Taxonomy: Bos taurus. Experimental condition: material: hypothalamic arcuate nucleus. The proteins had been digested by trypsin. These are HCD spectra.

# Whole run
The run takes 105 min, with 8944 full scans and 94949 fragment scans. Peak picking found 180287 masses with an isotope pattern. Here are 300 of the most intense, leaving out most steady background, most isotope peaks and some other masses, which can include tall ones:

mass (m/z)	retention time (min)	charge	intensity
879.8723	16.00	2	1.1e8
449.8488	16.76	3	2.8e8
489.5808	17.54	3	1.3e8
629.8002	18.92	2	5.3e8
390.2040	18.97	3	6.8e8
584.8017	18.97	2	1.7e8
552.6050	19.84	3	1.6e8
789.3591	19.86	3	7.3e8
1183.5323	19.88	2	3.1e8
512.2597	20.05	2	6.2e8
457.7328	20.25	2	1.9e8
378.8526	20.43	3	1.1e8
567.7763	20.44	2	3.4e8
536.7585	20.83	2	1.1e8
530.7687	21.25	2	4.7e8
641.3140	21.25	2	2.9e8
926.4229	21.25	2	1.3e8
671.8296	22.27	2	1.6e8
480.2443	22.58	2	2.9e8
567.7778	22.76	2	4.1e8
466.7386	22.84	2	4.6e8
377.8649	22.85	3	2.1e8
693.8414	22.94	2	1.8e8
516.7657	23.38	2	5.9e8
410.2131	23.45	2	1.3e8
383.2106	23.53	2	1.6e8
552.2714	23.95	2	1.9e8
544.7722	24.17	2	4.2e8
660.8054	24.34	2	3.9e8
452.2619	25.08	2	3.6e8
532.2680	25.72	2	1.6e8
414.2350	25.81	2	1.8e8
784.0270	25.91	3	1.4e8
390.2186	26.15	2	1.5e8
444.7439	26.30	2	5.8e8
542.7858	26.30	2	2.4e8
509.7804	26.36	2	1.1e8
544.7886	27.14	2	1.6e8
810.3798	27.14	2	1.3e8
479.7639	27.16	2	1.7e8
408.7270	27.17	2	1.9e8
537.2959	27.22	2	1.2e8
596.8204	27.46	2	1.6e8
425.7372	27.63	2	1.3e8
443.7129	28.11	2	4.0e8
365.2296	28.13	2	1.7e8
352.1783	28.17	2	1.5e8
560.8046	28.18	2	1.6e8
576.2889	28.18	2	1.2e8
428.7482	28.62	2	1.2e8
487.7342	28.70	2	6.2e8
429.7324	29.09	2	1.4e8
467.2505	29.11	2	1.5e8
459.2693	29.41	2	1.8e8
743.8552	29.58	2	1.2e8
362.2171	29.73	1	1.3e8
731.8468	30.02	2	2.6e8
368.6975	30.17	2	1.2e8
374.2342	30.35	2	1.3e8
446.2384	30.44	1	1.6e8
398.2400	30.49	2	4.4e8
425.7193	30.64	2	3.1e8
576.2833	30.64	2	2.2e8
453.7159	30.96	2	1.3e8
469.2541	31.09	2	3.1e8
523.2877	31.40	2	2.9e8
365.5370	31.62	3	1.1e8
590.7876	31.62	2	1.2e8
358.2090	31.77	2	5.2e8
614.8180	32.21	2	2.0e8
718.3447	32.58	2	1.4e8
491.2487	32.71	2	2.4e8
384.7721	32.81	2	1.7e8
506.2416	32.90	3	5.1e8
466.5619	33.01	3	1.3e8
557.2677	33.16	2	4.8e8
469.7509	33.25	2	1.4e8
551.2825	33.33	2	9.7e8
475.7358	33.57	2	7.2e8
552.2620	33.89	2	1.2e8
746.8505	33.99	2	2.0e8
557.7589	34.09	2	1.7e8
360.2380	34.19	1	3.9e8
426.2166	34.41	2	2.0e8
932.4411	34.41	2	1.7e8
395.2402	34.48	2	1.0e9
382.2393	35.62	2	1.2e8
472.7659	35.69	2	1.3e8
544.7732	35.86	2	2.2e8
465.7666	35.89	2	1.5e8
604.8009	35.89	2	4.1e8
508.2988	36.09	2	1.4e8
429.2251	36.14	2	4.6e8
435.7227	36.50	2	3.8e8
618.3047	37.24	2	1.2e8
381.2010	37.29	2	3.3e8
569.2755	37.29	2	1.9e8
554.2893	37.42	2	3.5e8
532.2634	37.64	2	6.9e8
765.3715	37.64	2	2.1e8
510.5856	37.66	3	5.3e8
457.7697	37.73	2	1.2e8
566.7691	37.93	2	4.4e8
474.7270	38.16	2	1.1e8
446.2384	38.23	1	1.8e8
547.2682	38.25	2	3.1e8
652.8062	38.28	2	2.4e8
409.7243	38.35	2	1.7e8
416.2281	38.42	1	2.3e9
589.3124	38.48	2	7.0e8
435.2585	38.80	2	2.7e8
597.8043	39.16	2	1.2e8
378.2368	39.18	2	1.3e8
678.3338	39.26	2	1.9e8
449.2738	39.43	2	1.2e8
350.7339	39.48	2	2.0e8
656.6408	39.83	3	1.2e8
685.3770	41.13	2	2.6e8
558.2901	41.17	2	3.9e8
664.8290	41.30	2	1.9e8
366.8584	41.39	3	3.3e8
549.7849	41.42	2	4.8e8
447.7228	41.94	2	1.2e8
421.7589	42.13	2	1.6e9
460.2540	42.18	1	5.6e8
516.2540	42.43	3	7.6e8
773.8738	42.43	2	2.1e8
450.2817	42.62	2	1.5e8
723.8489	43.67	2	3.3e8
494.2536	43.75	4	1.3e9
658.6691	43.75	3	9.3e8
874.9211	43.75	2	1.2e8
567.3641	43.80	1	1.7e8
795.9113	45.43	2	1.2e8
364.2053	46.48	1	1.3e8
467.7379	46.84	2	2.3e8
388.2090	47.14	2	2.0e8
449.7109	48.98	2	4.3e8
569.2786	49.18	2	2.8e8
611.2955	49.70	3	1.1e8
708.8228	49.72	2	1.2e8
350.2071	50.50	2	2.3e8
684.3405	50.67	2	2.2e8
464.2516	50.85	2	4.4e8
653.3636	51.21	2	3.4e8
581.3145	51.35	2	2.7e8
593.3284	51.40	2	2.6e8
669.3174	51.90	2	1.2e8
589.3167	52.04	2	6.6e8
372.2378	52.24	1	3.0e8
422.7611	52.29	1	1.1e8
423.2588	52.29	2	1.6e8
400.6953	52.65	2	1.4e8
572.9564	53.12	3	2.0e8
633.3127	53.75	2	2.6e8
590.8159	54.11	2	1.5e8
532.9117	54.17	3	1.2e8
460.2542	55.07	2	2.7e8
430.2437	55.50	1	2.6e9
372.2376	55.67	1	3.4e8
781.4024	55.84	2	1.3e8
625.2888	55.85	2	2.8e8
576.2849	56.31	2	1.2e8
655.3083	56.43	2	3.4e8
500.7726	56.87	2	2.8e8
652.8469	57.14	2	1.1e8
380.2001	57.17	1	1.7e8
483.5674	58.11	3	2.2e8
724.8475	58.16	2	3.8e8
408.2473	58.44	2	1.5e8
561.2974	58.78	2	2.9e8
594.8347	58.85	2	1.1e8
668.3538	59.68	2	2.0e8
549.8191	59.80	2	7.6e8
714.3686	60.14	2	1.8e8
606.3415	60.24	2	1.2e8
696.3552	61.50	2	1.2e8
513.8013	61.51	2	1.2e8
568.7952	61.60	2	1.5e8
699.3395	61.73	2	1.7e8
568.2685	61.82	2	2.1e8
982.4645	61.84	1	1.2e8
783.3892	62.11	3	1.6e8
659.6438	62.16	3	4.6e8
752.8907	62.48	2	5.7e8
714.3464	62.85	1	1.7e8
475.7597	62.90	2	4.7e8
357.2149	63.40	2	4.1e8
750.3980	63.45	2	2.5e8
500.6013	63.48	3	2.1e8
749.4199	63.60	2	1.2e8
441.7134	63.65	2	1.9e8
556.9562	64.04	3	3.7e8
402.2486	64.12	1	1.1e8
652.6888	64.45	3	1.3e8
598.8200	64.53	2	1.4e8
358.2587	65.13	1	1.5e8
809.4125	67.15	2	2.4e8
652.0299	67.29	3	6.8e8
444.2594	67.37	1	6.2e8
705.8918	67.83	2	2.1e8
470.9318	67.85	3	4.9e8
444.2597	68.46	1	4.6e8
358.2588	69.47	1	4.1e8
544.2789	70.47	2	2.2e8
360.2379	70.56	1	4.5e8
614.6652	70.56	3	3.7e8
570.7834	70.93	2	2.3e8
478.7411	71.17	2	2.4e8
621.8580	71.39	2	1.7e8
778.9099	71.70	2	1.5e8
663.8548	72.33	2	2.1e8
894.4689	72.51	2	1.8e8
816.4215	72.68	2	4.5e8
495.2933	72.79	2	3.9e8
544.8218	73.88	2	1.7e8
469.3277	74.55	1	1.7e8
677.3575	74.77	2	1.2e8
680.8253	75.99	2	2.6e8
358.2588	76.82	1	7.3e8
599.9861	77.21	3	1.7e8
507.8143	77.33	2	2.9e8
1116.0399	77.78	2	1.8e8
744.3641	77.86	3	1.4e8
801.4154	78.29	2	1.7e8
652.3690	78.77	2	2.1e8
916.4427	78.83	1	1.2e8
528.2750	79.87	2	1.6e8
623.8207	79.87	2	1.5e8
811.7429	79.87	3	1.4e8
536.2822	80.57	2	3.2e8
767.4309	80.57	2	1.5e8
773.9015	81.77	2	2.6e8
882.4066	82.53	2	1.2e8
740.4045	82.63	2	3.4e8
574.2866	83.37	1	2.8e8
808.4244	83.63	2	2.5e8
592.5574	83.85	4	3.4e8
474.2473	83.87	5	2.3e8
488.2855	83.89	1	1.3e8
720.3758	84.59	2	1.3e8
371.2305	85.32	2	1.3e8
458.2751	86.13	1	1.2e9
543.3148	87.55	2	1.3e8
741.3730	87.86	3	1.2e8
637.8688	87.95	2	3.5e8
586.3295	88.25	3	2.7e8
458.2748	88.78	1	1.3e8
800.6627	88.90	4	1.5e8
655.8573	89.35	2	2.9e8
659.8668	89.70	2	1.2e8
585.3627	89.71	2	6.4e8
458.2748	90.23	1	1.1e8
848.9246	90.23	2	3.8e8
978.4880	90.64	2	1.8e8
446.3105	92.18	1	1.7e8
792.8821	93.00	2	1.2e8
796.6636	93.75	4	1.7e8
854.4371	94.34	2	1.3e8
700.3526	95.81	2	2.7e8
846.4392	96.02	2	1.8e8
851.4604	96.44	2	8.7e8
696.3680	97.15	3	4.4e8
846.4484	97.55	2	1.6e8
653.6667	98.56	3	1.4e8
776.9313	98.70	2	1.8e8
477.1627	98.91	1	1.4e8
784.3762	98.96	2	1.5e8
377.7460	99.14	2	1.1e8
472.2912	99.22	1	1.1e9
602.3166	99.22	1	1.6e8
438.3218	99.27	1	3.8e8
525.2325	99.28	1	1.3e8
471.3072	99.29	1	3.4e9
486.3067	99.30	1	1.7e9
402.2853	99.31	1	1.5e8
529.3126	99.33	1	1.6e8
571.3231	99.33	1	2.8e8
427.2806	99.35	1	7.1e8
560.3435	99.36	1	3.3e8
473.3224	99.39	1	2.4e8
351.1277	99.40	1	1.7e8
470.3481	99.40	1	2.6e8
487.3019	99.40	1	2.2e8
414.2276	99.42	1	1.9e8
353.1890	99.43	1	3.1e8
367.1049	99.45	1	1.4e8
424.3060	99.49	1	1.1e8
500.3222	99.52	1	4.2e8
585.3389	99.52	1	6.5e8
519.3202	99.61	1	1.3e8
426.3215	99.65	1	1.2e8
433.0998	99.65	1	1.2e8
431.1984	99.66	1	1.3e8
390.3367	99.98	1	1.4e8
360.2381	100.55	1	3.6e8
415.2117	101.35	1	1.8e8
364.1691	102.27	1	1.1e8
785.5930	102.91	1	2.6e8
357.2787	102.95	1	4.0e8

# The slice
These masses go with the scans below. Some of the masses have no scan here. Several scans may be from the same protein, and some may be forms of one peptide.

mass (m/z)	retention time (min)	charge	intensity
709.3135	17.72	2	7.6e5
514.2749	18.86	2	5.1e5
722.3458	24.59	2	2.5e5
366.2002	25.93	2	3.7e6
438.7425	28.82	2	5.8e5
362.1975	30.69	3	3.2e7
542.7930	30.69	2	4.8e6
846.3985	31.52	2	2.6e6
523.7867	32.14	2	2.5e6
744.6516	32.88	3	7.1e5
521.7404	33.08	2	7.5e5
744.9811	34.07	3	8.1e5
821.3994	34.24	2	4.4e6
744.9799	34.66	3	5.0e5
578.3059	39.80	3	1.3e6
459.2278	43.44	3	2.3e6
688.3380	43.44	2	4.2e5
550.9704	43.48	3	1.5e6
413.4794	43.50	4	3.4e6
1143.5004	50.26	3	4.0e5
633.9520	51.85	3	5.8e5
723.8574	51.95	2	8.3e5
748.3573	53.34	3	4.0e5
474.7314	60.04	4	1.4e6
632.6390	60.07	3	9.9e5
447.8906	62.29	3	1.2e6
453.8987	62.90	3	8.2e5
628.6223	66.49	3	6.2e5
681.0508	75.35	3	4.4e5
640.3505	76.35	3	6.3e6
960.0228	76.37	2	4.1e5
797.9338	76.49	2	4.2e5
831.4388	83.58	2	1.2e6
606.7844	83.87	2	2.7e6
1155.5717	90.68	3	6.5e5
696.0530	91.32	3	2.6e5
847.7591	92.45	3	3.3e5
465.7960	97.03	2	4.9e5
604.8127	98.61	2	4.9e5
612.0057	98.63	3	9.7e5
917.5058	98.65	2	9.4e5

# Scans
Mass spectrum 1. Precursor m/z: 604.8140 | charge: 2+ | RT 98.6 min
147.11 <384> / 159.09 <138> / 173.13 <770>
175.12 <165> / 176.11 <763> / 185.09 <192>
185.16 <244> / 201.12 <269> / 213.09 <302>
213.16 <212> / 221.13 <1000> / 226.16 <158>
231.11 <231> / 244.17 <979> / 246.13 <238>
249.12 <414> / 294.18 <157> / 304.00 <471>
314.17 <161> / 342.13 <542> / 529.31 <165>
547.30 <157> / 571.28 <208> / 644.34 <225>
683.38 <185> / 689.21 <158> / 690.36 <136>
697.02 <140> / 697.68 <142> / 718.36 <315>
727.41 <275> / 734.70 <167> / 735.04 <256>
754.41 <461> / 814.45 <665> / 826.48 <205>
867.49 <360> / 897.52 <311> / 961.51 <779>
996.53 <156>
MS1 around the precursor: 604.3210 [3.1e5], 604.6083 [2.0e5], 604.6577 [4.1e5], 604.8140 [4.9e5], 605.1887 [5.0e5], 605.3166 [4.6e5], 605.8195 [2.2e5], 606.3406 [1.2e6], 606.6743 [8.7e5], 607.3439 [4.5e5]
Assigned peaks:
147.11 y1
294.18 y2
683.38 y5
754.41 y6
867.49 y7
996.53 y8
547.30 y9++
213.09 b2
342.13 b3
185.09 a2
314.17 EIA internal
Shortlist: {"DPEIAELFFK": "very strong"}
Source protein: non-specific serine/threonine protein kinase (TAOK1, E1BJ19)

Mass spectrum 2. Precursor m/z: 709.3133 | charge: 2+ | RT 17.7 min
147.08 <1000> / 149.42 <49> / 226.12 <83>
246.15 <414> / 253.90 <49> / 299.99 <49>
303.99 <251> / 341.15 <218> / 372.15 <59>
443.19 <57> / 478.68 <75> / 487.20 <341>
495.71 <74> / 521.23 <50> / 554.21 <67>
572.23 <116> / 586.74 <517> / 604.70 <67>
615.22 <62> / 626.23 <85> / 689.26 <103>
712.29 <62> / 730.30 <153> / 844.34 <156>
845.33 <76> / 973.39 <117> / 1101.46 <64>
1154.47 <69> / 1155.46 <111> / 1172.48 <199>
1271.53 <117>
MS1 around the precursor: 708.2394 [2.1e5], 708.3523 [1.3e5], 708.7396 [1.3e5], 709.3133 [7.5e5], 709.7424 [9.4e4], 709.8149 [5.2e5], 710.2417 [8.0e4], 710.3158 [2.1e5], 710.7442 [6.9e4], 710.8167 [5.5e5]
Assigned peaks: none made
Shortlist: none found

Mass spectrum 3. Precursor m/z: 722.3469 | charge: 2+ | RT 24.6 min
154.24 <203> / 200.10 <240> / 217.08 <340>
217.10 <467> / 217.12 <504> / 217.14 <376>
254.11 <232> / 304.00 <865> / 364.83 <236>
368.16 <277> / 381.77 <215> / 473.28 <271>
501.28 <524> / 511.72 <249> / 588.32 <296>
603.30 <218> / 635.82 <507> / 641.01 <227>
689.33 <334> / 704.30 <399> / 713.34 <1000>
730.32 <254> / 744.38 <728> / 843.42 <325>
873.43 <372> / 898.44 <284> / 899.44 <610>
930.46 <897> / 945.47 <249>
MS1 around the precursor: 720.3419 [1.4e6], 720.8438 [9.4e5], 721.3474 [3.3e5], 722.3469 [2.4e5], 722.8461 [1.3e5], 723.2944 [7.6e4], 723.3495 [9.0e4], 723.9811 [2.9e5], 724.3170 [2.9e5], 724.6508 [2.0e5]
Assigned peaks:
501.28 y5
588.32 y6
873.43 y9
930.46 y10
200.10 b2
254.11 b3-NH3
368.16 b4-H2O
713.34 precursor-H2O++
Shortlist: {"QAADQGGDLSPAASR": "strong"}
Source protein: Serine/threonine-protein kinase 10 (STK10, E1BK52)

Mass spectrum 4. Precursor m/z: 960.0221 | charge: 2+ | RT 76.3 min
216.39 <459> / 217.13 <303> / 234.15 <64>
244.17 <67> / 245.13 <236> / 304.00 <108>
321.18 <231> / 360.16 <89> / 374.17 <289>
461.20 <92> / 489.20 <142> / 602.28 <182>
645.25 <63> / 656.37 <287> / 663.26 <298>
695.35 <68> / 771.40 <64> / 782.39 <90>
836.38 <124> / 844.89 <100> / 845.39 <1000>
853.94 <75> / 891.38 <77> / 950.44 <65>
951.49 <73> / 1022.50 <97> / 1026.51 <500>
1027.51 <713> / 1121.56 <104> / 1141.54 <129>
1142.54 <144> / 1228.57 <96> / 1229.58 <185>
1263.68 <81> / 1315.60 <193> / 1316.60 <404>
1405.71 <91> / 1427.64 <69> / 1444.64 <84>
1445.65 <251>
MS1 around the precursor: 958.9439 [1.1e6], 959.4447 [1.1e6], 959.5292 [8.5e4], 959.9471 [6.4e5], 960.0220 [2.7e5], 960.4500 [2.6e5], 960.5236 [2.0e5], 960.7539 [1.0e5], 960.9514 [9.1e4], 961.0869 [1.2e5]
Assigned peaks:
656.37 y6
771.40 y7
1022.50 y9
1121.56 y10
1405.71 y13
853.94 y16++
1263.68 b12
951.49 precursor-NH3++
Shortlist: {"LVTSIGNIVNHDPIVGDR": "strong"}
Source protein: Glycogen phosphorylase, brain form (PYGB, Q3B7M9)
Probably mixed in: LDPFESSDPFSSSTVSSK/2 at m/z 958.94, with y2 234.15, y3 321.18, b5 602.28, y8 782.39, b8 891.38, y10 1026.51, y12 1228.57, y13 1315.60, y14 1444.64

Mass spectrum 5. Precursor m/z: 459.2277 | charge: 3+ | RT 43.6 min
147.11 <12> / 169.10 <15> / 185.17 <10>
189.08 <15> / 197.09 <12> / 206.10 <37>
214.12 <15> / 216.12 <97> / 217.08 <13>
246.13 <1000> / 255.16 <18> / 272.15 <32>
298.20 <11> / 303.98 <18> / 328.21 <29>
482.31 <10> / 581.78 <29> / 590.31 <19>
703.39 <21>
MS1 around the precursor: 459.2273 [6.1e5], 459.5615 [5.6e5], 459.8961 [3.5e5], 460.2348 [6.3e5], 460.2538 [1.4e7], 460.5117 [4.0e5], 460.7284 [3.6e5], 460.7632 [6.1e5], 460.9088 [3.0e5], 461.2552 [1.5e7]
Assigned peaks:
147.11 y1
482.31 y4
581.78 y10++
214.12 b2
197.09 b2-NH3
Shortlist: {"VNPSSM[Oxidation]FDVHVK": "strong"}
Source protein: Glycogen phosphorylase, brain form (PYGB, Q3B7M9)

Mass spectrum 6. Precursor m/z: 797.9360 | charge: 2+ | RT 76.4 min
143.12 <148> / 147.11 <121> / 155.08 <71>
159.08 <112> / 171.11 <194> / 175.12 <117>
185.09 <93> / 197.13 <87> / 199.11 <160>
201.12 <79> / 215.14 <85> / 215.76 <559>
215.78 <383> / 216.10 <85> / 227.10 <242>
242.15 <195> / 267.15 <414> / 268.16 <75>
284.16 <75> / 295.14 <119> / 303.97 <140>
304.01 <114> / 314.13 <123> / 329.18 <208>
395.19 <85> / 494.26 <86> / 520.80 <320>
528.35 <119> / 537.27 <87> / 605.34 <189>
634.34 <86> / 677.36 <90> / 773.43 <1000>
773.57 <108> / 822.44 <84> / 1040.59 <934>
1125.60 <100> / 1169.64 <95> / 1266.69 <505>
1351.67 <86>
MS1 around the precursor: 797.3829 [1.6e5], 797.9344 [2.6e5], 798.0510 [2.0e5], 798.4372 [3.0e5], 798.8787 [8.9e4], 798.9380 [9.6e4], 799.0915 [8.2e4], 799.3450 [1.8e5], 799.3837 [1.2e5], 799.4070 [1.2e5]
Assigned peaks:
175.12 y1
605.34 y5
773.43 y7
1040.59 y10
520.80 y10++
1169.64 y11
1266.69 y12
677.36 y13++
171.11 b2
242.15 b3
329.18 b4
822.44 b9
537.27 b6-H2O
143.12 a2
155.08 PG internal
159.08 AS internal
185.09 SP internal
199.11 PE-CO internal
227.10 PE internal
314.13 SPE internal
494.26 PEPGL internal
Shortlist: {"GLASPEPGLPAPYLGR": "very strong"}
Source protein: Palmitoyltransferase ZDHHC5 (ZDHHC5, E1BLT8)

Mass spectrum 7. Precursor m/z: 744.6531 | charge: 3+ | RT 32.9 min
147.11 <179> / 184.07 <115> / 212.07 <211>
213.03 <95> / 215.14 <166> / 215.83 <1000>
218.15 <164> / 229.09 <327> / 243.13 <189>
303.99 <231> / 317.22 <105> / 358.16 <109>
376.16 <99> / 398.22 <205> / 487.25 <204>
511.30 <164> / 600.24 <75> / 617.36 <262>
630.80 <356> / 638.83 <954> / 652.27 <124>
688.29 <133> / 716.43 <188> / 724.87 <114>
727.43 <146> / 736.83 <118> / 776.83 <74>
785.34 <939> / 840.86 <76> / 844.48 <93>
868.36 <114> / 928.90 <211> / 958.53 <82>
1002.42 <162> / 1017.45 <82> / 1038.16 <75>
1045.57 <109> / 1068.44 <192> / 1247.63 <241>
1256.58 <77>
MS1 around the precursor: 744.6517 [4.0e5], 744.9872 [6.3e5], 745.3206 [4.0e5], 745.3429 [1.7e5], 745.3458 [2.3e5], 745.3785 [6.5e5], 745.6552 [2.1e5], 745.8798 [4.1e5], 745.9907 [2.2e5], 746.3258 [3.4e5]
Assigned peaks:
147.11 y1
487.25 y4
688.29 y11++
785.34 y13++
928.90 y16++
1002.42 y17++
229.09 b2
376.16 b3
776.83 y13-NH3++
840.86 y14-H2O++
212.07 b2-NH3
Shortlist: {"NNFSAEPPHQNGEC[Carbamidomethyl]YPNEK": "strong"}
Source protein: Heat shock protein 105 kDa (HSPH1, Q0IIM3)
Probably mixed in: LEDSSNQVTQAVAK/2 at m/z 745.38, with y2 218.15, b2 243.13, y3 317.22, b3 358.16, y6 617.36, y7 716.43, y9 958.53, y10 1045.57, y12 1247.63

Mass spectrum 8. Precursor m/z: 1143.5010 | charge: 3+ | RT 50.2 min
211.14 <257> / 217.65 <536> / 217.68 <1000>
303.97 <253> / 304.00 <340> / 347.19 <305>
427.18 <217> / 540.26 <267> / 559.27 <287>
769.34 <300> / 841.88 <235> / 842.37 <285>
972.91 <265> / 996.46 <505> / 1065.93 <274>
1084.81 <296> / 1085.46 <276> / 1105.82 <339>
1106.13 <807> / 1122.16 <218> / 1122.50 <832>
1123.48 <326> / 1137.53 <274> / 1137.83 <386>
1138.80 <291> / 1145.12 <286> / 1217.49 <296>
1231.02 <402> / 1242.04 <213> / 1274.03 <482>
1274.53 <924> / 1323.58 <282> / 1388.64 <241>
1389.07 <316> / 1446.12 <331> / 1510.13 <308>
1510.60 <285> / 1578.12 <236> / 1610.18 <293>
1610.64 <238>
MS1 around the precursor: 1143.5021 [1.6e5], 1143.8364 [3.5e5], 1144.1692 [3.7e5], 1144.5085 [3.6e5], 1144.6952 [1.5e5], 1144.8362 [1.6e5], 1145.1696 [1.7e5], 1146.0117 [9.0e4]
Assigned peaks:
347.19 y3
559.27 y5
996.46 y9
841.88 y14++
972.91 y16++
1065.93 y18++
1274.03 y22++
1323.58 y23++
211.14 b2
540.26 b5
1242.04 y22-CH4SO++
1122.16 precursor-CH4SO+++
1137.83 precursor-NH3+++
427.18 PAEE internal
1122.50 precursor-CH4SO+++ isotope
1274.53 y22++ isotope
Shortlist: {"IPAEENEVSSLEADM[Oxidation]DC[Carbamidomethyl]QNQRPPENPDAEK": "strong"}
Source protein: Heat shock protein 105 kDa (HSPH1, Q0IIM3)

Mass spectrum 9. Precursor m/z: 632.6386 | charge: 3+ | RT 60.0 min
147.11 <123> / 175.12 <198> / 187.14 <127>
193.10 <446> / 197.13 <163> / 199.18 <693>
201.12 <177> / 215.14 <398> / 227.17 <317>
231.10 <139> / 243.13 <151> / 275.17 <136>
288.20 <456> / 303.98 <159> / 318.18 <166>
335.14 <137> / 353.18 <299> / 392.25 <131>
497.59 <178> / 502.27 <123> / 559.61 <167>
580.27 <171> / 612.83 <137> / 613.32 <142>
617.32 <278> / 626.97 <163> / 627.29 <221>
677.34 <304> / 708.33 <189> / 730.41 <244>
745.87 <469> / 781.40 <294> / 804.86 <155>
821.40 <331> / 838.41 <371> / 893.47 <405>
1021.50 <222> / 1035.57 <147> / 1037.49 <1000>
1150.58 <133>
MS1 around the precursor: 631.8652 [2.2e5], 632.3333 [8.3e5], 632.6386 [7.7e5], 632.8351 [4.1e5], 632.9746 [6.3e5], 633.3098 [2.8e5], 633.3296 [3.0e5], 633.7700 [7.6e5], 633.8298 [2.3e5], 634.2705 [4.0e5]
Assigned peaks:
175.12 y1
288.20 y2
392.25 y6++
612.83 y9++
677.34 y10++
745.87 y11++
781.40 y12++
838.41 y13++
335.14 b3
804.86 b13++
193.10 a2
626.97 precursor-NH3+++
613.32 y9++ isotope
Shortlist: {"GYNAHEYYDRLPELR": "very strong"}
Source protein: Glycogen phosphorylase, brain form (PYGB, Q3B7M9)
Probably mixed in: ELQYIDAIGNK/2 at m/z 632.33, with y1 147.11, b2 243.13, y3 318.18, y6 617.32, y7 730.41, y8 893.47

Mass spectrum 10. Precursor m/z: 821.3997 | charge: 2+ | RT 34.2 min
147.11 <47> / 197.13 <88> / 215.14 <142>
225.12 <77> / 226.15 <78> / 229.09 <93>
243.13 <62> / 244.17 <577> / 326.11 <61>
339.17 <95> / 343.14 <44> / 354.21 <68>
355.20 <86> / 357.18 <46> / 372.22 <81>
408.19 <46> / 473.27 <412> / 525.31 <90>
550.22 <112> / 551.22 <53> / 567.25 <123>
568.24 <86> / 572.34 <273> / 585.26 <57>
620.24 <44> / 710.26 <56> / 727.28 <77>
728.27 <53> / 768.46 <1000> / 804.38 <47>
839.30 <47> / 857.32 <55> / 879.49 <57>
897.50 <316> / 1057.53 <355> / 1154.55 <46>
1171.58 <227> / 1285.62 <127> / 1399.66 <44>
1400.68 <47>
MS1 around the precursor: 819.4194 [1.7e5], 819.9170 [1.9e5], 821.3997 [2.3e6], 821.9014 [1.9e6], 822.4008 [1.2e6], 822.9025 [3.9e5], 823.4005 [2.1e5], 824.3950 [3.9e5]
Assigned peaks:
147.11 y1
244.17 y2
372.22 y3
473.27 y4
572.34 y5
768.46 y7
897.50 y8
1057.53 y9
1171.58 y10
1285.62 y11
1399.66 y12
243.13 b2
357.18 b3
585.26 b5
226.15 y2-H2O
354.21 y3-H2O
355.20 y3-NH3
879.49 y8-H2O
1154.55 y10-NH3
225.12 b2-H2O
339.17 b3-H2O
567.25 b5-H2O
568.24 b5-NH3
727.28 b6-H2O
728.27 b6-NH3
857.32 b7-NH3
215.14 a2
197.13 PV internal
229.09 NN internal
343.14 NNN internal
525.31 PVVTQ internal
Shortlist: {"ELNNNC[Carbamidomethyl]EPVVTQPK": "very strong"}
Source protein: Heat shock protein 105 kDa (HSPH1, Q0IIM3)

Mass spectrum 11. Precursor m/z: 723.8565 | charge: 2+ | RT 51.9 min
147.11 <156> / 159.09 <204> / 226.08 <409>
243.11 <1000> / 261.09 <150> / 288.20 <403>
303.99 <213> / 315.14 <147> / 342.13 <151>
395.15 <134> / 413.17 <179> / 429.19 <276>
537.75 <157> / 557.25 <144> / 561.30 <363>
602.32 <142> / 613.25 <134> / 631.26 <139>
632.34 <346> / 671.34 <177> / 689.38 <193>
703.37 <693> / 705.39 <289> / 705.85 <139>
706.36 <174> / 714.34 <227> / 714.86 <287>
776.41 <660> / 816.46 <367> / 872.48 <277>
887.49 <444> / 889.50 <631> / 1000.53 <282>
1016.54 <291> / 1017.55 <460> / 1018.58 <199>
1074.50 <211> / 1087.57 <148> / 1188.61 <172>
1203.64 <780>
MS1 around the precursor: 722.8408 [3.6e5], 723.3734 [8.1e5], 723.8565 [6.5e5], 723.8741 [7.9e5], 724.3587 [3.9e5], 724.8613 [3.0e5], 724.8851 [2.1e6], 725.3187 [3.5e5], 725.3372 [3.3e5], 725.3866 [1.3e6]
Assigned peaks:
288.20 y2
561.30 y5
632.34 y6
703.37 y7
816.46 y8
887.49 y9
1016.54 y10
1087.57 y11
1188.61 y12
631.26 b6
342.13 b3-H2O
413.17 b4-H2O
613.25 b6-H2O
714.86 precursor-H2O++
Shortlist: {"EETAEALAAGTDIR": "very strong"}
Source protein: UDP-glucose ceramide glucosyltransferase-like 1 (UGGT1, A0AAA9TE87)

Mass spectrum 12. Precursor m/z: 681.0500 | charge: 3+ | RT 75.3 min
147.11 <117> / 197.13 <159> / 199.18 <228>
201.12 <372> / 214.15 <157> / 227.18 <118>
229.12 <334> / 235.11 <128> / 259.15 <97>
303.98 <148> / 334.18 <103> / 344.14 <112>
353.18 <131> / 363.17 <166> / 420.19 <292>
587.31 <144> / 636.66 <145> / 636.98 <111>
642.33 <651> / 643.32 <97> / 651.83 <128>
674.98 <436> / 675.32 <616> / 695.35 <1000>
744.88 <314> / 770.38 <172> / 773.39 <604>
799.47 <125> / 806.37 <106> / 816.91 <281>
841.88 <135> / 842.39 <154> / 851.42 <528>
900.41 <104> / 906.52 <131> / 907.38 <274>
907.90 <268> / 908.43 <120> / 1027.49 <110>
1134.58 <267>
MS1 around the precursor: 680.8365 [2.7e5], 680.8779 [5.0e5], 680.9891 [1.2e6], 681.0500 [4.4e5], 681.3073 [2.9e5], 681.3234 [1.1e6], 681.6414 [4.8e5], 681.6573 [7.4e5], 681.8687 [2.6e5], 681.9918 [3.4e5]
Assigned peaks:
147.11 y1
799.47 y16++
906.52 y18++
229.12 b2
344.14 b3
201.12 a2
Shortlist: {"VEDVSAVEIVGGTTRIPAVK with an M+1 precursor": "weak"}
Source protein: Heat shock protein 105 kDa (HSPH1, Q0IIM3), if the peptide is right

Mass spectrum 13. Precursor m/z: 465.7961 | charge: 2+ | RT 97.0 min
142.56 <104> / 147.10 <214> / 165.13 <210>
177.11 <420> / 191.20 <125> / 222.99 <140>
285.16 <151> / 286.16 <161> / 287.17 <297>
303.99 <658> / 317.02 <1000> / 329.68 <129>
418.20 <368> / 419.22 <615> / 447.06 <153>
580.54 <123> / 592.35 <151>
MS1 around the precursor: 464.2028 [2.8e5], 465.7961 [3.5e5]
Assigned peaks:
287.17 b3
Shortlist: {"KASRLLSR": "weak"}
Source protein: RING-type E3 ubiquitin transferase (PEX10, Q0VC07), if the peptide is right

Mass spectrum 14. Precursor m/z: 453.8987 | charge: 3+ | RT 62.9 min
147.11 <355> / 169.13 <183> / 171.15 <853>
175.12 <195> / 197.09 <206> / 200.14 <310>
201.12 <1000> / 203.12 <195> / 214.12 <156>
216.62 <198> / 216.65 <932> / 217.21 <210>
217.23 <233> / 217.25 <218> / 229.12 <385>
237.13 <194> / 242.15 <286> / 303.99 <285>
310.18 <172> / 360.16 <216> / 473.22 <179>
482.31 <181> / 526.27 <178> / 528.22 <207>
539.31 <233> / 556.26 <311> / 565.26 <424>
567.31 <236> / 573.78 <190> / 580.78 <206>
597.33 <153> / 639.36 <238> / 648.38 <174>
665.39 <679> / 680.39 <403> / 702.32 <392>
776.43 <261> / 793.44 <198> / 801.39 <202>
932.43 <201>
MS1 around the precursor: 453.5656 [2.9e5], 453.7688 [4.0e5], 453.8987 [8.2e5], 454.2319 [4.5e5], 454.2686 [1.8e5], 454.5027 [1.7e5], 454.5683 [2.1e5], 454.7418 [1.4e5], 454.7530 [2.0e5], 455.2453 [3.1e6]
Relative to scan 5, this peptide measures about 15.99 Da lighter. The peaks in common include that scan's b2, y1 and y4. Shifted by that mass, divided by the ion's charge: scan 5's y10++ to 573.78.
Assigned peaks:
147.11 y1
482.31 y4
597.33 y5
573.78 y10++
214.12 b2
197.09 b2-NH3
Shortlist: {"VNPSSMFDVHVK": "moderate", "VVDLMVHMASKE with an M+1 precursor": "very weak"}
Another sequence also explains some of the peaks.
Source protein: Glycogen phosphorylase, brain form (PYGB, Q3B7M9), if the peptide is right

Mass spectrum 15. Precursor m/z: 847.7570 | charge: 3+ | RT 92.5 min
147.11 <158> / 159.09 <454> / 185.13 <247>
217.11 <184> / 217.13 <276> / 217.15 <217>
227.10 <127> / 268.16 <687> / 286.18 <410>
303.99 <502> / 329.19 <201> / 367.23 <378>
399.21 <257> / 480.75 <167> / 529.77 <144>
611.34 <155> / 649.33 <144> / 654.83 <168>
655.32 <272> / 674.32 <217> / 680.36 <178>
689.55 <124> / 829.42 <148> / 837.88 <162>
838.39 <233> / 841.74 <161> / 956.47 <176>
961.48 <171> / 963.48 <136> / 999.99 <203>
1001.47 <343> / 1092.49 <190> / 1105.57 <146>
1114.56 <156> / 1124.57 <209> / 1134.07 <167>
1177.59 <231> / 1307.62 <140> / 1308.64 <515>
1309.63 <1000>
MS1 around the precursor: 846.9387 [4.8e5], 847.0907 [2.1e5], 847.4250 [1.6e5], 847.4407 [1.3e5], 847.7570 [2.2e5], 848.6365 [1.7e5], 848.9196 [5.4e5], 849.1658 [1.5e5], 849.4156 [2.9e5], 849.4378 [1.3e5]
Assigned peaks: none made
Shortlist: not identified

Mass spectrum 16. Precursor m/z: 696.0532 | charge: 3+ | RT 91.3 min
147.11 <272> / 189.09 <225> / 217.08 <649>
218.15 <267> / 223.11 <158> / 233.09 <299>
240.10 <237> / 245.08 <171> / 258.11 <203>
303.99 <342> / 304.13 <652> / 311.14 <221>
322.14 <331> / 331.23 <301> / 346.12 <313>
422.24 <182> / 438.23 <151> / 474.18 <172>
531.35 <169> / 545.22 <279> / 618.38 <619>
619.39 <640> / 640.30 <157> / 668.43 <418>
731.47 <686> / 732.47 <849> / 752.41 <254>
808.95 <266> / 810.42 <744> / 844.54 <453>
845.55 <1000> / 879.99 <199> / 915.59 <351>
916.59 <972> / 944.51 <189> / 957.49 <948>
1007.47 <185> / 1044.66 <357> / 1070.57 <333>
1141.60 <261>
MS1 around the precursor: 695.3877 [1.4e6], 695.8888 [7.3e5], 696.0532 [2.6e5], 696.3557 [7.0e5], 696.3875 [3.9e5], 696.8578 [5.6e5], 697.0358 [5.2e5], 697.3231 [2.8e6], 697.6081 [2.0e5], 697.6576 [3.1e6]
Assigned peaks:
147.11 y1
668.43 y6
422.24 b5
1007.47 b10
531.35 y10-H2O++
Shortlist: {"APPGVPETEEVALQPLLTPK": "weak"}
Source protein: Palmitoyltransferase ZDHHC5 (ZDHHC5, E1BLT8), if the peptide is right
Probably mixed in: TDEQALLSSILAK/2 at m/z 694.89, with b2 217.08, y2 218.15, y3 331.23, b3 346.12, b4 474.18, b5 545.22, y6 618.38, y7 731.47, y9 915.59

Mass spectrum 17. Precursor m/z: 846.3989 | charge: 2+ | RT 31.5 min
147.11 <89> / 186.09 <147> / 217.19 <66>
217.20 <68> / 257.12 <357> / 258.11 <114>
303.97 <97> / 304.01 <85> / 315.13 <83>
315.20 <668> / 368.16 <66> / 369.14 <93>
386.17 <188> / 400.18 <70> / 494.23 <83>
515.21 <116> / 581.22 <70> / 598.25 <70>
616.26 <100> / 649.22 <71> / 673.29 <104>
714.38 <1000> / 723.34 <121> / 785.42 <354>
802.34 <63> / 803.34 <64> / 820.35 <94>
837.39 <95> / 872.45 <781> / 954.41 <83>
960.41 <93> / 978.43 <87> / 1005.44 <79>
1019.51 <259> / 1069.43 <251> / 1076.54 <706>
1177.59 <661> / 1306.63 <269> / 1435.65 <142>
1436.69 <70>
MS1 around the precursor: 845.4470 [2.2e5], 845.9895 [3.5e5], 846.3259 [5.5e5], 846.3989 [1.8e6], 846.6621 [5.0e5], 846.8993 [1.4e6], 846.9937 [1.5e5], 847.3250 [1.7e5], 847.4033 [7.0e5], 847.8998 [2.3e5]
Assigned peaks:
147.11 y1
315.20 y3
714.38 y7
785.42 y8
872.45 y9
1019.51 y10
1076.54 y11
1177.59 y12
1306.63 y13
257.12 b3
386.17 b4
515.21 b5
616.26 b6
820.35 b8
978.43 b10
368.16 b4-H2O
369.14 b4-NH3
598.25 b6-H2O
802.34 b8-H2O
960.41 b10-H2O
837.39 precursor-H2O++
186.09 GQ internal
258.11 QE internal
315.13 GQE internal
400.18 PSSQ internal
Shortlist: {"AGQEETGFSAPSSQPAK": "very strong"}
Source protein: Solute carrier family 29 member 1 (SLC29A1, F6PZI3)

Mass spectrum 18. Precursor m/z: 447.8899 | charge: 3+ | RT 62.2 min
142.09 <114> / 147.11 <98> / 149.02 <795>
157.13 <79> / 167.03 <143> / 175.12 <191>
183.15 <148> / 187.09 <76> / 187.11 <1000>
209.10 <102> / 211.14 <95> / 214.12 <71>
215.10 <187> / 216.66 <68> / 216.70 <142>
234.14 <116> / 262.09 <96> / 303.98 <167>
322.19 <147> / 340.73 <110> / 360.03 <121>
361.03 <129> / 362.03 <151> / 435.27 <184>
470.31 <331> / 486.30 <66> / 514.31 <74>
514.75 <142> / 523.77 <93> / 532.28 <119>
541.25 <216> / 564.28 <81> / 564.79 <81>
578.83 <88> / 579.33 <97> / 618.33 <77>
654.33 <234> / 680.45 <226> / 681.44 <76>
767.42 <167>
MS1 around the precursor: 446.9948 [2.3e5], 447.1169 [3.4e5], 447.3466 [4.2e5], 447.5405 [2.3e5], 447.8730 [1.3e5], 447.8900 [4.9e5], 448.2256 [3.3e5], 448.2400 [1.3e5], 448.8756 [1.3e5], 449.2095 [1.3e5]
Assigned peaks:
175.12 y1
541.25 y4
654.33 y5
767.42 y6
514.75 y8++
564.28 y9++
215.10 b2
187.11 a2
564.79 y9++ isotope
Shortlist: {"DVVNM[Oxidation]LLNHDR": "very strong"}
Source protein: Glycogen phosphorylase, brain form (PYGB, Q3B7M9)

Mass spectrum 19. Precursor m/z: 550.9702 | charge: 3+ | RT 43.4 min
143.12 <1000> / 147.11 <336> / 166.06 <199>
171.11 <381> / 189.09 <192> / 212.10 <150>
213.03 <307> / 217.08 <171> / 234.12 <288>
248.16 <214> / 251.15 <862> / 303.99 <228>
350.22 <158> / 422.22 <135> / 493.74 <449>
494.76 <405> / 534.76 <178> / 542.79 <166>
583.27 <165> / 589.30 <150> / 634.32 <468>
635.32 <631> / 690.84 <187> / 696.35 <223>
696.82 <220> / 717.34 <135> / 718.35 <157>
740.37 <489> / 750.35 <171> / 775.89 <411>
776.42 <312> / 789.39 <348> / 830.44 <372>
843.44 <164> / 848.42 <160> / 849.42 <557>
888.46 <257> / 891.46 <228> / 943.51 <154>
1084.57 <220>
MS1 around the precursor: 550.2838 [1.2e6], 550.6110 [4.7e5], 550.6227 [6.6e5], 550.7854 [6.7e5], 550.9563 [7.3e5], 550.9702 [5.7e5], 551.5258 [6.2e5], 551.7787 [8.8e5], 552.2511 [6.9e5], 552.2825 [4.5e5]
Assigned peaks:
147.11 y1
248.16 y2
718.35 y6
789.39 y7
888.46 y8
1084.57 y10
542.79 y10++
212.10 b2
Shortlist: {"PNNLKPVVAEFHGTK": "very strong"}
Source protein: Serotransferrin (TF, Q29443)

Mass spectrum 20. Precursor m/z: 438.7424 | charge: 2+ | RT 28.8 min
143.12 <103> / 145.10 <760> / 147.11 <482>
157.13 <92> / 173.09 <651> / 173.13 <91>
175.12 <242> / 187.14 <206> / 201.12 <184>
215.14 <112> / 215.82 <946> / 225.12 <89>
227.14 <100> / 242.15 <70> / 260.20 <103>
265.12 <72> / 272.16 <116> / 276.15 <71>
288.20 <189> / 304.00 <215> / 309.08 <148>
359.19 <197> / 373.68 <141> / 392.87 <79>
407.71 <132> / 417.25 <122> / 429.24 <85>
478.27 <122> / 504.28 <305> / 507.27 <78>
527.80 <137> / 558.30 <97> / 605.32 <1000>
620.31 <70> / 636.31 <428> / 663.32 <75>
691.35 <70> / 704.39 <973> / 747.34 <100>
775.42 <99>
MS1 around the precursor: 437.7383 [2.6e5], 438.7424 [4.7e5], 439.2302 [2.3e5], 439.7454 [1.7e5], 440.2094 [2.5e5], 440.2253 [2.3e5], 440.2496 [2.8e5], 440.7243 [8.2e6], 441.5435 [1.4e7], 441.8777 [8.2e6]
Assigned peaks:
175.12 y1
288.20 y2
417.25 y3
504.28 y4
605.32 y5
704.39 y6
173.09 b2
272.16 b3
145.10 a2
173.13 VT-CO internal
201.12 VT internal
359.19 AVTS internal
Shortlist: {"TAVTSELR": "very strong"}
Source protein: UDP-glucose ceramide glucosyltransferase-like 1 (UGGT1, A0AAA9TE87)

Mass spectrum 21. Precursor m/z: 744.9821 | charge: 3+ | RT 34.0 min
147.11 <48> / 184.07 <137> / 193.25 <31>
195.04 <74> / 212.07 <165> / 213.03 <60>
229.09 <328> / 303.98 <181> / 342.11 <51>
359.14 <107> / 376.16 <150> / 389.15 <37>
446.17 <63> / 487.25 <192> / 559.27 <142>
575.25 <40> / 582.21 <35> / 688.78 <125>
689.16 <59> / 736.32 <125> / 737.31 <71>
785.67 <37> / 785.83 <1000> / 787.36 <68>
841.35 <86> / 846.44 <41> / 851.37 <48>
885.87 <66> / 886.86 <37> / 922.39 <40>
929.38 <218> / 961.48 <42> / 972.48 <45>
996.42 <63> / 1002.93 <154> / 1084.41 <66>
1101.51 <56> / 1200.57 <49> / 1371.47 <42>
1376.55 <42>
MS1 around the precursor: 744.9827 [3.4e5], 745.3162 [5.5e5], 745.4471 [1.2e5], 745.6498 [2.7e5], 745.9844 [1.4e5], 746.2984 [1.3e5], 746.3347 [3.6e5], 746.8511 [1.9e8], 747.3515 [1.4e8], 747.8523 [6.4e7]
Against scan 7, the neutral mass is about 0.99 Da heavier. Shared peaks include scan 7's b2, b3, y1 and y4. Shifted by that mass, divided by the ion's charge: that scan's y11++ to 688.78, y13++ to 785.83, y16++ to 929.38, y17++ to 1002.93.
Assigned peaks:
147.11 y1
487.25 y4
996.42 y8
1376.55 y11
688.78 y11++
737.31 y12++
785.83 y13++
885.87 y15++
929.38 y16++
1002.93 y17++
229.09 b2
376.16 b3
841.35 y14-H2O++
212.07 b2-NH3
359.14 b3-NH3
446.17 b4-NH3
Shortlist: {"NNFSAEPPHQN[Deamidated]GEC[Carbamidomethyl]YPNEK": "strong", "NNFSAEPPHQ[Deamidated]NGEC[Carbamidomethyl]YPNEK": "very weak"}
Positional isomers that this scan does not fully resolve.
Source protein: Heat shock protein 105 kDa (HSPH1, Q0IIM3)

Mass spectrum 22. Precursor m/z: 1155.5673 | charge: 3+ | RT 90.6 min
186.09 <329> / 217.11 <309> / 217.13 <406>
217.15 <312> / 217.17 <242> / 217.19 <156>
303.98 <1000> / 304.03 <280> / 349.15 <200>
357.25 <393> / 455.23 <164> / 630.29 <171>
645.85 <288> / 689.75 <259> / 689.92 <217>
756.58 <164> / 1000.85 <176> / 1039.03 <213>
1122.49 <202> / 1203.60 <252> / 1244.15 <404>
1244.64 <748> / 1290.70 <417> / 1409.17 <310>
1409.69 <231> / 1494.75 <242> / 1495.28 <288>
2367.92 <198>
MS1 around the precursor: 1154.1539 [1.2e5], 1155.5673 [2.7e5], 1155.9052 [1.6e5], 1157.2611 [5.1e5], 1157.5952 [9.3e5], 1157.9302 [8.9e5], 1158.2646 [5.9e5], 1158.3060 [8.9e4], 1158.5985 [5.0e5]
Assigned peaks:
357.25 y3
1290.70 y11
645.85 y11++
1039.03 y18++
1244.64 y22++
1409.69 y25++
1494.75 y27++
186.09 b2
349.15 b3
630.29 b6-NH3
Shortlist: {"GQYQGLSQDPNSLSN[Deamidated]LDQDLPNNMIHQVPIK": "weak", "GQYQGLSQDPNSLSNLDQ[Deamidated]DLPNNMIHQVPIK": "very weak"}
Positional isomers that this scan does not fully resolve.
Source protein: UDP-glucose ceramide glucosyltransferase-like 1 (UGGT1, A0AAA9TE87), if the peptide is right

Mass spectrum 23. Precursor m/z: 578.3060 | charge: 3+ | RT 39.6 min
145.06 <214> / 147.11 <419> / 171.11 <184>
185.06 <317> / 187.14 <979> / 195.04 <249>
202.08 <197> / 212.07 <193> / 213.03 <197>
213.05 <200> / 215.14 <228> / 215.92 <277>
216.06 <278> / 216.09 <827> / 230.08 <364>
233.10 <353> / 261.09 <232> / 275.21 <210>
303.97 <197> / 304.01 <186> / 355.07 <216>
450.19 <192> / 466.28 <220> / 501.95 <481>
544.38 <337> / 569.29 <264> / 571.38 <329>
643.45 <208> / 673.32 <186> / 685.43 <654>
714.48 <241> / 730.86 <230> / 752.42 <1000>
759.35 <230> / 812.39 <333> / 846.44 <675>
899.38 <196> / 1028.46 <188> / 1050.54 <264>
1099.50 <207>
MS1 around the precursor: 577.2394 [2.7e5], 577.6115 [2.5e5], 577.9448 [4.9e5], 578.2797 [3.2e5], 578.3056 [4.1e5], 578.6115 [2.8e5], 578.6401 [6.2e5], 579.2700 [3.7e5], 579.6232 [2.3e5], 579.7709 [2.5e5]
Assigned peaks:
147.11 y1
275.21 y2
544.38 y5
643.45 y6
714.48 y7
752.42 y13++
501.95 y13+++
230.08 b2
212.07 b2-H2O
213.05 b2-NH3
202.08 a2
Shortlist: {"DNPQTHYYAVAVVKK": "strong"}
Source protein: Serotransferrin (TF, Q29443)

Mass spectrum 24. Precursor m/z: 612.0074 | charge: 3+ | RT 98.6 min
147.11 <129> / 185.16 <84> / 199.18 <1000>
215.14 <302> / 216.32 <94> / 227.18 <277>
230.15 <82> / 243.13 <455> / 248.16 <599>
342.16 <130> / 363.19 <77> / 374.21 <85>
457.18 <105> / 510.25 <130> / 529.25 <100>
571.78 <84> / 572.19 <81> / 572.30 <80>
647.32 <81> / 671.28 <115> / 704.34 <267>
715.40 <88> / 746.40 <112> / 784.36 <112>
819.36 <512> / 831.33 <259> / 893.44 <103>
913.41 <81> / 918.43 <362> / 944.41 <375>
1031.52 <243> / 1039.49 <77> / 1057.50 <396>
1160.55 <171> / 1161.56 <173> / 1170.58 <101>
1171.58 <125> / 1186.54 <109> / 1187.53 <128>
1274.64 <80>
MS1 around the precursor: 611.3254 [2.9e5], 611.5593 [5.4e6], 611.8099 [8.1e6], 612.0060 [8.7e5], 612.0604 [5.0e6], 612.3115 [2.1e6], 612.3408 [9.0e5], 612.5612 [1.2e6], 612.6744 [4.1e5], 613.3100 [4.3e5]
Assigned peaks:
147.11 y1
746.40 y6
893.44 y7
243.13 b2
715.40 b6
215.14 a2
Shortlist: {"IEVPLYLLM[Oxidation]EQTQLK": "strong"}
Source protein: Heat shock protein 105 kDa (HSPH1, Q0IIM3)
Probably mixed in: LLFGHSTEGDILELVDGHFDTK/4 at m/z 611.56, with b2 227.18, y2 248.16, y3 363.19, y4 510.25, y5 647.32, y6 704.34, y7 819.36, y8 918.43, y9 1031.52, b10 1057.50, y10 1160.55, b11 1170.58

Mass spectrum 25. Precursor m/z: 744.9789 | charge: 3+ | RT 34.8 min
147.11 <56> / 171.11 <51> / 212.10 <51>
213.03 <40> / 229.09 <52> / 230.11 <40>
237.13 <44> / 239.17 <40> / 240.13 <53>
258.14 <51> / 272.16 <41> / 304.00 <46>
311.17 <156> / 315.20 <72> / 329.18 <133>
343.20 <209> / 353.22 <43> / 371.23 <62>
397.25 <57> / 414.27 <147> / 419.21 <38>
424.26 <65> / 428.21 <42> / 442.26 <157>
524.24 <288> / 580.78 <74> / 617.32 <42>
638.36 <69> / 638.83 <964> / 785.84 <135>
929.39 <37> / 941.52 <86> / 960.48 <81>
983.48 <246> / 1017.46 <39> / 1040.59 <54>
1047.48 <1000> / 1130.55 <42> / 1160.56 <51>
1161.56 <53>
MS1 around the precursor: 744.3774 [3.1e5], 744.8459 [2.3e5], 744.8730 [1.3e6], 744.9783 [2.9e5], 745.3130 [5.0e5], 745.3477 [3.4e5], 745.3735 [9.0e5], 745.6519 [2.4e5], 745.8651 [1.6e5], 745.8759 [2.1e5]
Assigned peaks:
147.11 y1
785.84 y13++
929.39 y16++
229.09 b2
258.14 y2-H2O
Shortlist: {"NNFSAEPPHQN[Deamidated]GEC[Carbamidomethyl]YPNEK": "very weak", "NNFSAEPPHQNGEC[Carbamidomethyl]YPN[Deamidated]EK": "very weak"}
Positional isomers that this scan does not fully resolve.
Source protein: Heat shock protein 105 kDa (HSPH1, Q0IIM3), if the peptide is right

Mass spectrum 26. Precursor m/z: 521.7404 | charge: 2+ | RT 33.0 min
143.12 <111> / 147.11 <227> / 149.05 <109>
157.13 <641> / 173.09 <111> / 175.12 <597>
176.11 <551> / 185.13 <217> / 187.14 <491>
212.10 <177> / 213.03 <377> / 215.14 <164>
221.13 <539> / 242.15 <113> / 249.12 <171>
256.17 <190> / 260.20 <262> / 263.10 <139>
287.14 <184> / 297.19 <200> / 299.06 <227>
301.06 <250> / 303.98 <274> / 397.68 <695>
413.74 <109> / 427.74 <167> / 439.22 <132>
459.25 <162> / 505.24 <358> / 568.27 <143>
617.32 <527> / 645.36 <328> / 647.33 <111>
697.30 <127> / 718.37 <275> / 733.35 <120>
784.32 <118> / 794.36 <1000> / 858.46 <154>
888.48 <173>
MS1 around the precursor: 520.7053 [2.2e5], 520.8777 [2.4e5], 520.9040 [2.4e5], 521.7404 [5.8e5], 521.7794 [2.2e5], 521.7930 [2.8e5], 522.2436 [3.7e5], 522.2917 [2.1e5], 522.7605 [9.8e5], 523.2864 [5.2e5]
Assigned peaks:
147.11 y1
439.22 y3
568.27 y4
697.30 y5
794.36 y6
397.68 y6++
249.12 b2
221.13 a2
Shortlist: {"FTPEEYEK": "very strong"}
Source protein: Transmembrane protein 107 (TMEM107, F6QLU0)

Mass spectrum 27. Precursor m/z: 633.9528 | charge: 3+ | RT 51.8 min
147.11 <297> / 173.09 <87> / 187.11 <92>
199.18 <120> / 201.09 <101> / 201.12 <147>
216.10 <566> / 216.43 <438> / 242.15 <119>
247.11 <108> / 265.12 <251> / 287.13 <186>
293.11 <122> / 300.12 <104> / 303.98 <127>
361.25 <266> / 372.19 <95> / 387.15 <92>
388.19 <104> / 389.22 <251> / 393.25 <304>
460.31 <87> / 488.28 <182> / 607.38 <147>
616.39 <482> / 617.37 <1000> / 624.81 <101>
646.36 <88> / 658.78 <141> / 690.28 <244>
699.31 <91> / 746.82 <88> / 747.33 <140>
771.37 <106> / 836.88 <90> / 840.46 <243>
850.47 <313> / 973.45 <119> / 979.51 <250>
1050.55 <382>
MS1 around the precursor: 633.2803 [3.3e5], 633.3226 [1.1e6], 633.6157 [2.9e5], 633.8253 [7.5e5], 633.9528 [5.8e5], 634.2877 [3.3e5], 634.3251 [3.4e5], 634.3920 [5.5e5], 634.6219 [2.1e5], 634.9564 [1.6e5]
Assigned peaks:
147.11 y1
771.37 y6
699.31 b6
201.12 a2
Shortlist: {"DLSHM[Oxidation]VTAEESQYVM[Oxidation]K": "weak"}
Source protein: Serpin family I member 1 (SERPINI1, E1BCA5), if the peptide is right

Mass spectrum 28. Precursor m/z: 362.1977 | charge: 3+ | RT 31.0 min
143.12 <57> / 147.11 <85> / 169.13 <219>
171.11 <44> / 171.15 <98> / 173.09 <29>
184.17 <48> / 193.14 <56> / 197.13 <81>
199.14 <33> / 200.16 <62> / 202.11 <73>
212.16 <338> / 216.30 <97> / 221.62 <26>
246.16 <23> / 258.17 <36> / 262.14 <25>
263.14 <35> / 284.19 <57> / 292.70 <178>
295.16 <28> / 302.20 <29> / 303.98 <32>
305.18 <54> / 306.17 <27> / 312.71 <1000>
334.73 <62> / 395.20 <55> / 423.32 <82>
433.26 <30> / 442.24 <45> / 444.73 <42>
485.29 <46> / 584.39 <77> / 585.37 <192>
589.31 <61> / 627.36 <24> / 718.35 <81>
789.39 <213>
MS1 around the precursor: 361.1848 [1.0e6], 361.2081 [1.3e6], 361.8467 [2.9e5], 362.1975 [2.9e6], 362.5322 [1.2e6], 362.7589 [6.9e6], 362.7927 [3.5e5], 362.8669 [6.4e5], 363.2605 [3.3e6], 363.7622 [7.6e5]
Relative to scan 19, the neutral mass is about 566.32 Da lighter. Shared peaks include scan 19's y1, y6 and y7.
Assigned peaks:
147.11 y1
305.18 y3
442.24 y4
221.62 y4++
589.31 y5
295.16 y5++
718.35 y6
789.39 y7
395.20 y7++
444.73 y8++
197.13 b2
169.13 a2
Shortlist: {"PVVAEFHGTK": "very strong"}
Source protein: Serotransferrin (TF, Q29443)

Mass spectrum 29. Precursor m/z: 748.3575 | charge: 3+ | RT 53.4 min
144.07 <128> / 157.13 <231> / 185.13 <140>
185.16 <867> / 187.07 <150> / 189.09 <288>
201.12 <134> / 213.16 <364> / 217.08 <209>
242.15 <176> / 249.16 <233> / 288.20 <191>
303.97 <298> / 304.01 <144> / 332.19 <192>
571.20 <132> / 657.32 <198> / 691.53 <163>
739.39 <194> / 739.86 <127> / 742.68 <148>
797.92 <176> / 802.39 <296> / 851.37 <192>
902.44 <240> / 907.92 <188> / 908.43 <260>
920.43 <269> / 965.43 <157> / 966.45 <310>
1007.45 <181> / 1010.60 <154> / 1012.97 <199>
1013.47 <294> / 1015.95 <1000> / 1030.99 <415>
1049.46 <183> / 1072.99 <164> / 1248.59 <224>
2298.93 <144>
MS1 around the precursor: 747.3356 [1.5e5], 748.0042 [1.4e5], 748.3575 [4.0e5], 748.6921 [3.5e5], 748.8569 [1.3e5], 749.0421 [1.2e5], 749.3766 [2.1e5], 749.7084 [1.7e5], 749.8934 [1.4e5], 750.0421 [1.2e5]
Assigned peaks:
332.19 y3
851.37 y14++
907.92 y15++
965.43 y16++
1015.95 y17++
213.16 b2
185.16 a2
742.68 precursor-NH3+++
908.43 y15++ isotope
Shortlist: {"VLTDLDQAHEEFQQQEQGK": "strong"}
Source protein: RAS protein activator like 1 (RASAL1, A0A3Q1N802)

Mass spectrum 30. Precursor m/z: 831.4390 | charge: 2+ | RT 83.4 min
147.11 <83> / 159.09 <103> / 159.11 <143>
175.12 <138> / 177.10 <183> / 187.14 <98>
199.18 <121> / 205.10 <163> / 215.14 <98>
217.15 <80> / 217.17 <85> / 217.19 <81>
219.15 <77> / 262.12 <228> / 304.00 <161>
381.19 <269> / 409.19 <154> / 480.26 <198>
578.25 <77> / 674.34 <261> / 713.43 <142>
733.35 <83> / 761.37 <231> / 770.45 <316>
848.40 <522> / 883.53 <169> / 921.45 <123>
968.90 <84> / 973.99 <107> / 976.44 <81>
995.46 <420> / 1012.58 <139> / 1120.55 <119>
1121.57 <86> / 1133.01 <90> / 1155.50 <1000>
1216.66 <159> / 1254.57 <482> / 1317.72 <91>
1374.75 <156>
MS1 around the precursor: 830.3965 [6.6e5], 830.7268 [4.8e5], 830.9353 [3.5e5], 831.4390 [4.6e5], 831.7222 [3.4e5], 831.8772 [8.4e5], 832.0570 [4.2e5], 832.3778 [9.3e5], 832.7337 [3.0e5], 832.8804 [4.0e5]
Assigned peaks:
175.12 y1
713.43 y6
770.45 y7
883.53 y8
1012.58 y9
1216.66 y11
1317.72 y12
1374.75 y13
Shortlist: {"SAQGTGFELGPLQSIR with an M+1 precursor": "very strong"}
Source protein: Palmitoyltransferase ZDHHC5 (ZDHHC5, E1BLT8)

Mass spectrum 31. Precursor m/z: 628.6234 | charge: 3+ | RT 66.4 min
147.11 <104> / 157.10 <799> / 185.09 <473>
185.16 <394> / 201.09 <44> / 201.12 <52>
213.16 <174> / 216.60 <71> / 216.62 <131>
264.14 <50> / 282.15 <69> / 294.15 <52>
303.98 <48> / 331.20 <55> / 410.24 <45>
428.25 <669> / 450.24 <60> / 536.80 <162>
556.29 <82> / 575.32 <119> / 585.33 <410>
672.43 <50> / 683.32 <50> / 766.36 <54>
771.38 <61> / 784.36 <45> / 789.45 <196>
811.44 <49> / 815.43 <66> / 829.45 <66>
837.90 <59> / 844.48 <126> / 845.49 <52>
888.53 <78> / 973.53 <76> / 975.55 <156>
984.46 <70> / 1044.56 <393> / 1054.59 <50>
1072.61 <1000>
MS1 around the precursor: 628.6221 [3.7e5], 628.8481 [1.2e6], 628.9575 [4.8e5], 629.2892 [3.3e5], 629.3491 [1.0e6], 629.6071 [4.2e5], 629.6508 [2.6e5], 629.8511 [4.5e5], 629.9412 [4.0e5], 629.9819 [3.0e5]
Assigned peaks:
147.11 y1
294.15 y2
556.29 y4
771.38 y6
683.32 b6
784.36 b7
984.46 b9
766.36 b7-H2O
201.12 a2
Shortlist: {"DLSHMVTAEESQYVM[Oxidation]K": "strong"}
Source protein: Serpin family I member 1 (SERPINI1, E1BCA5)
Probably mixed in: SPPSVTLFPPSK/2 at m/z 628.85, with b2 185.09, b3 282.15, y3 331.20, y5 575.32, b8 829.45, y8 888.53, y9 975.55

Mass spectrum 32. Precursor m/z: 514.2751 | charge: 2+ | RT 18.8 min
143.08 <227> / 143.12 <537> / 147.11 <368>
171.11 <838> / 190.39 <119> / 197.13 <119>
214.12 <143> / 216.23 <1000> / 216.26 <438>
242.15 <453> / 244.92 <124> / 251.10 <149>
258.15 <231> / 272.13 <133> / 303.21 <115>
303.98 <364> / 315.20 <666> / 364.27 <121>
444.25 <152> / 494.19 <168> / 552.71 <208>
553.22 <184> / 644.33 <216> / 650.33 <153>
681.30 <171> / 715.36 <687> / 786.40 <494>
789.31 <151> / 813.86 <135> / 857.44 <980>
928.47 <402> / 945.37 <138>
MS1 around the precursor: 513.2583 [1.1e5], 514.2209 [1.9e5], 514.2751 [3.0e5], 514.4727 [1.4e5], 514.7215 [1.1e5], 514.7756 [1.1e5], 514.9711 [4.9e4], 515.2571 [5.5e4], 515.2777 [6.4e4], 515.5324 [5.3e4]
Assigned peaks:
147.11 y1
315.20 y3
444.25 y4
258.15 y5++
644.33 y6
715.36 y7
786.40 y8
857.44 y9
928.47 y10
171.11 b2
242.15 b3
143.12 a2
143.08 AA internal
214.12 AAA internal
272.13 AAE internal
Shortlist: {"VAAAAEAEPAK": "very strong"}
Source protein: hypoxia-inducible factor-proline dioxygenase (EGLN1, A0A3Q1M2B6)

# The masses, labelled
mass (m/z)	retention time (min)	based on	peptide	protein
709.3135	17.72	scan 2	unknown	-
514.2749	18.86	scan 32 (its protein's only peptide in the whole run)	VAAAAEAEPAK	EGLN1 (rests on one peptide)
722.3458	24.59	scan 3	QAADQGGDLSPAASR	STK10
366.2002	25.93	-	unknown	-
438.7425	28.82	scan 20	TAVTSELR	UGGT1
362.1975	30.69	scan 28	PVVAEFHGTK	TF
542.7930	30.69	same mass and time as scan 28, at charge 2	PVVAEFHGTK	TF
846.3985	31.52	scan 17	AGQEETGFSAPSSQPAK	SLC29A1
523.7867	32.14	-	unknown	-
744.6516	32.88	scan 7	NNFSAEPPHQNGEC[Carbamidomethyl]YPNEK	HSPH1
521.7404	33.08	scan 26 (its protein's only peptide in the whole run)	FTPEEYEK	TMEM107 (rests on one peptide)
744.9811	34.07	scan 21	NNFSAEPPHQN[Deamidated]GEC[Carbamidomethyl]YPNEK (site uncertain)	HSPH1
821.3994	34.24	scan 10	ELNNNC[Carbamidomethyl]EPVVTQPK	HSPH1
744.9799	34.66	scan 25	NNFSAEPPHQN[Deamidated]GEC[Carbamidomethyl]YPNEK (only a guess)	HSPH1, if the peptide is right
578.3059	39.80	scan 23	DNPQTHYYAVAVVKK	TF
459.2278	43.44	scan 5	VNPSSM[Oxidation]FDVHVK	PYGB
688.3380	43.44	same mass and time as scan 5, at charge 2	VNPSSM[Oxidation]FDVHVK	PYGB
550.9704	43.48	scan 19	PNNLKPVVAEFHGTK	TF
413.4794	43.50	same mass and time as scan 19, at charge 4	PNNLKPVVAEFHGTK	TF
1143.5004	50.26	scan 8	IPAEENEVSSLEADM[Oxidation]DC[Carbamidomethyl]QNQRPPENPDAEK	HSPH1
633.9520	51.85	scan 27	DLSHM[Oxidation]VTAEESQYVM[Oxidation]K (uncertain)	SERPINI1, if the peptide is right
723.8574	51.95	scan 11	EETAEALAAGTDIR	UGGT1
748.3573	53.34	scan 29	VLTDLDQAHEEFQQQEQGK	RASAL1
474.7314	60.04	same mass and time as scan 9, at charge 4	GYNAHEYYDRLPELR	PYGB
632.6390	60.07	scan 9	GYNAHEYYDRLPELR	PYGB
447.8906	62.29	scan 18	DVVNM[Oxidation]LLNHDR	PYGB
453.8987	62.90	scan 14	VNPSSMFDVHVK (uncertain)	PYGB, if the peptide is right
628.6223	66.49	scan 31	DLSHMVTAEESQYVM[Oxidation]K	SERPINI1
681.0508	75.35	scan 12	VEDVSAVEIVGGTTRIPAVK with an M+1 precursor (uncertain)	HSPH1, if the peptide is right
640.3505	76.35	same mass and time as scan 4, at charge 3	LVTSIGNIVNHDPIVGDR	PYGB
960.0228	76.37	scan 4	LVTSIGNIVNHDPIVGDR	PYGB
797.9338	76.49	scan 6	GLASPEPGLPAPYLGR	ZDHHC5
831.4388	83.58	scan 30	SAQGTGFELGPLQSIR with an M+1 precursor	ZDHHC5
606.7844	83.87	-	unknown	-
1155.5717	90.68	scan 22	GQYQGLSQDPNSLSN[Deamidated]LDQDLPNNMIHQVPIK (uncertain)	UGGT1, if the peptide is right
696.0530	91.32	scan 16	APPGVPETEEVALQPLLTPK (uncertain)	ZDHHC5, if the peptide is right
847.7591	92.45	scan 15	unknown	-
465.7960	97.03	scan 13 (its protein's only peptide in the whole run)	KASRLLSR (uncertain)	PEX10, if the peptide is right (rests on one peptide)
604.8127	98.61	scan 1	DPEIAELFFK	TAOK1
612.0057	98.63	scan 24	IEVPLYLLM[Oxidation]EQTQLK	HSPH1
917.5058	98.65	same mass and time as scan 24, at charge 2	IEVPLYLLM[Oxidation]EQTQLK	HSPH1

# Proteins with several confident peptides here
- Scans 4, 5, 9 and 18: 4 peptides of Glycogen phosphorylase, brain form (PYGB, Q3B7M9). These scans cover residues 558-569, 623-640, 726-740 and 761-771 of its 843 residues. Scan 14 may belong here too.
- Scans 6 and 30: 2 peptides of Palmitoyltransferase ZDHHC5 (ZDHHC5, E1BLT8). These scans cover residues 432-447 and 617-632 of its 714 residues. Scan 16 may belong here too.
- Scans 7, 8, 10, 21 and 24: 4 peptides of Heat shock protein 105 kDa (HSPH1, Q0IIM3). These scans cover residues 317-331, 501-530, 792-805 and 833-851 of its 859 residues. Scans 12 and 25 may belong here too.
- Scans 11 and 20: 2 peptides of UDP-glucose ceramide glucosyltransferase-like 1 (UGGT1, A0AAA9TE87). These scans cover residues 363-370 and 836-849 of its 1567 residues. Scan 22 may belong here too.
- Scans 19, 23 and 28: 3 peptides of Serotransferrin (TF, Q29443). These scans cover residues 92-121 of its 704 residues.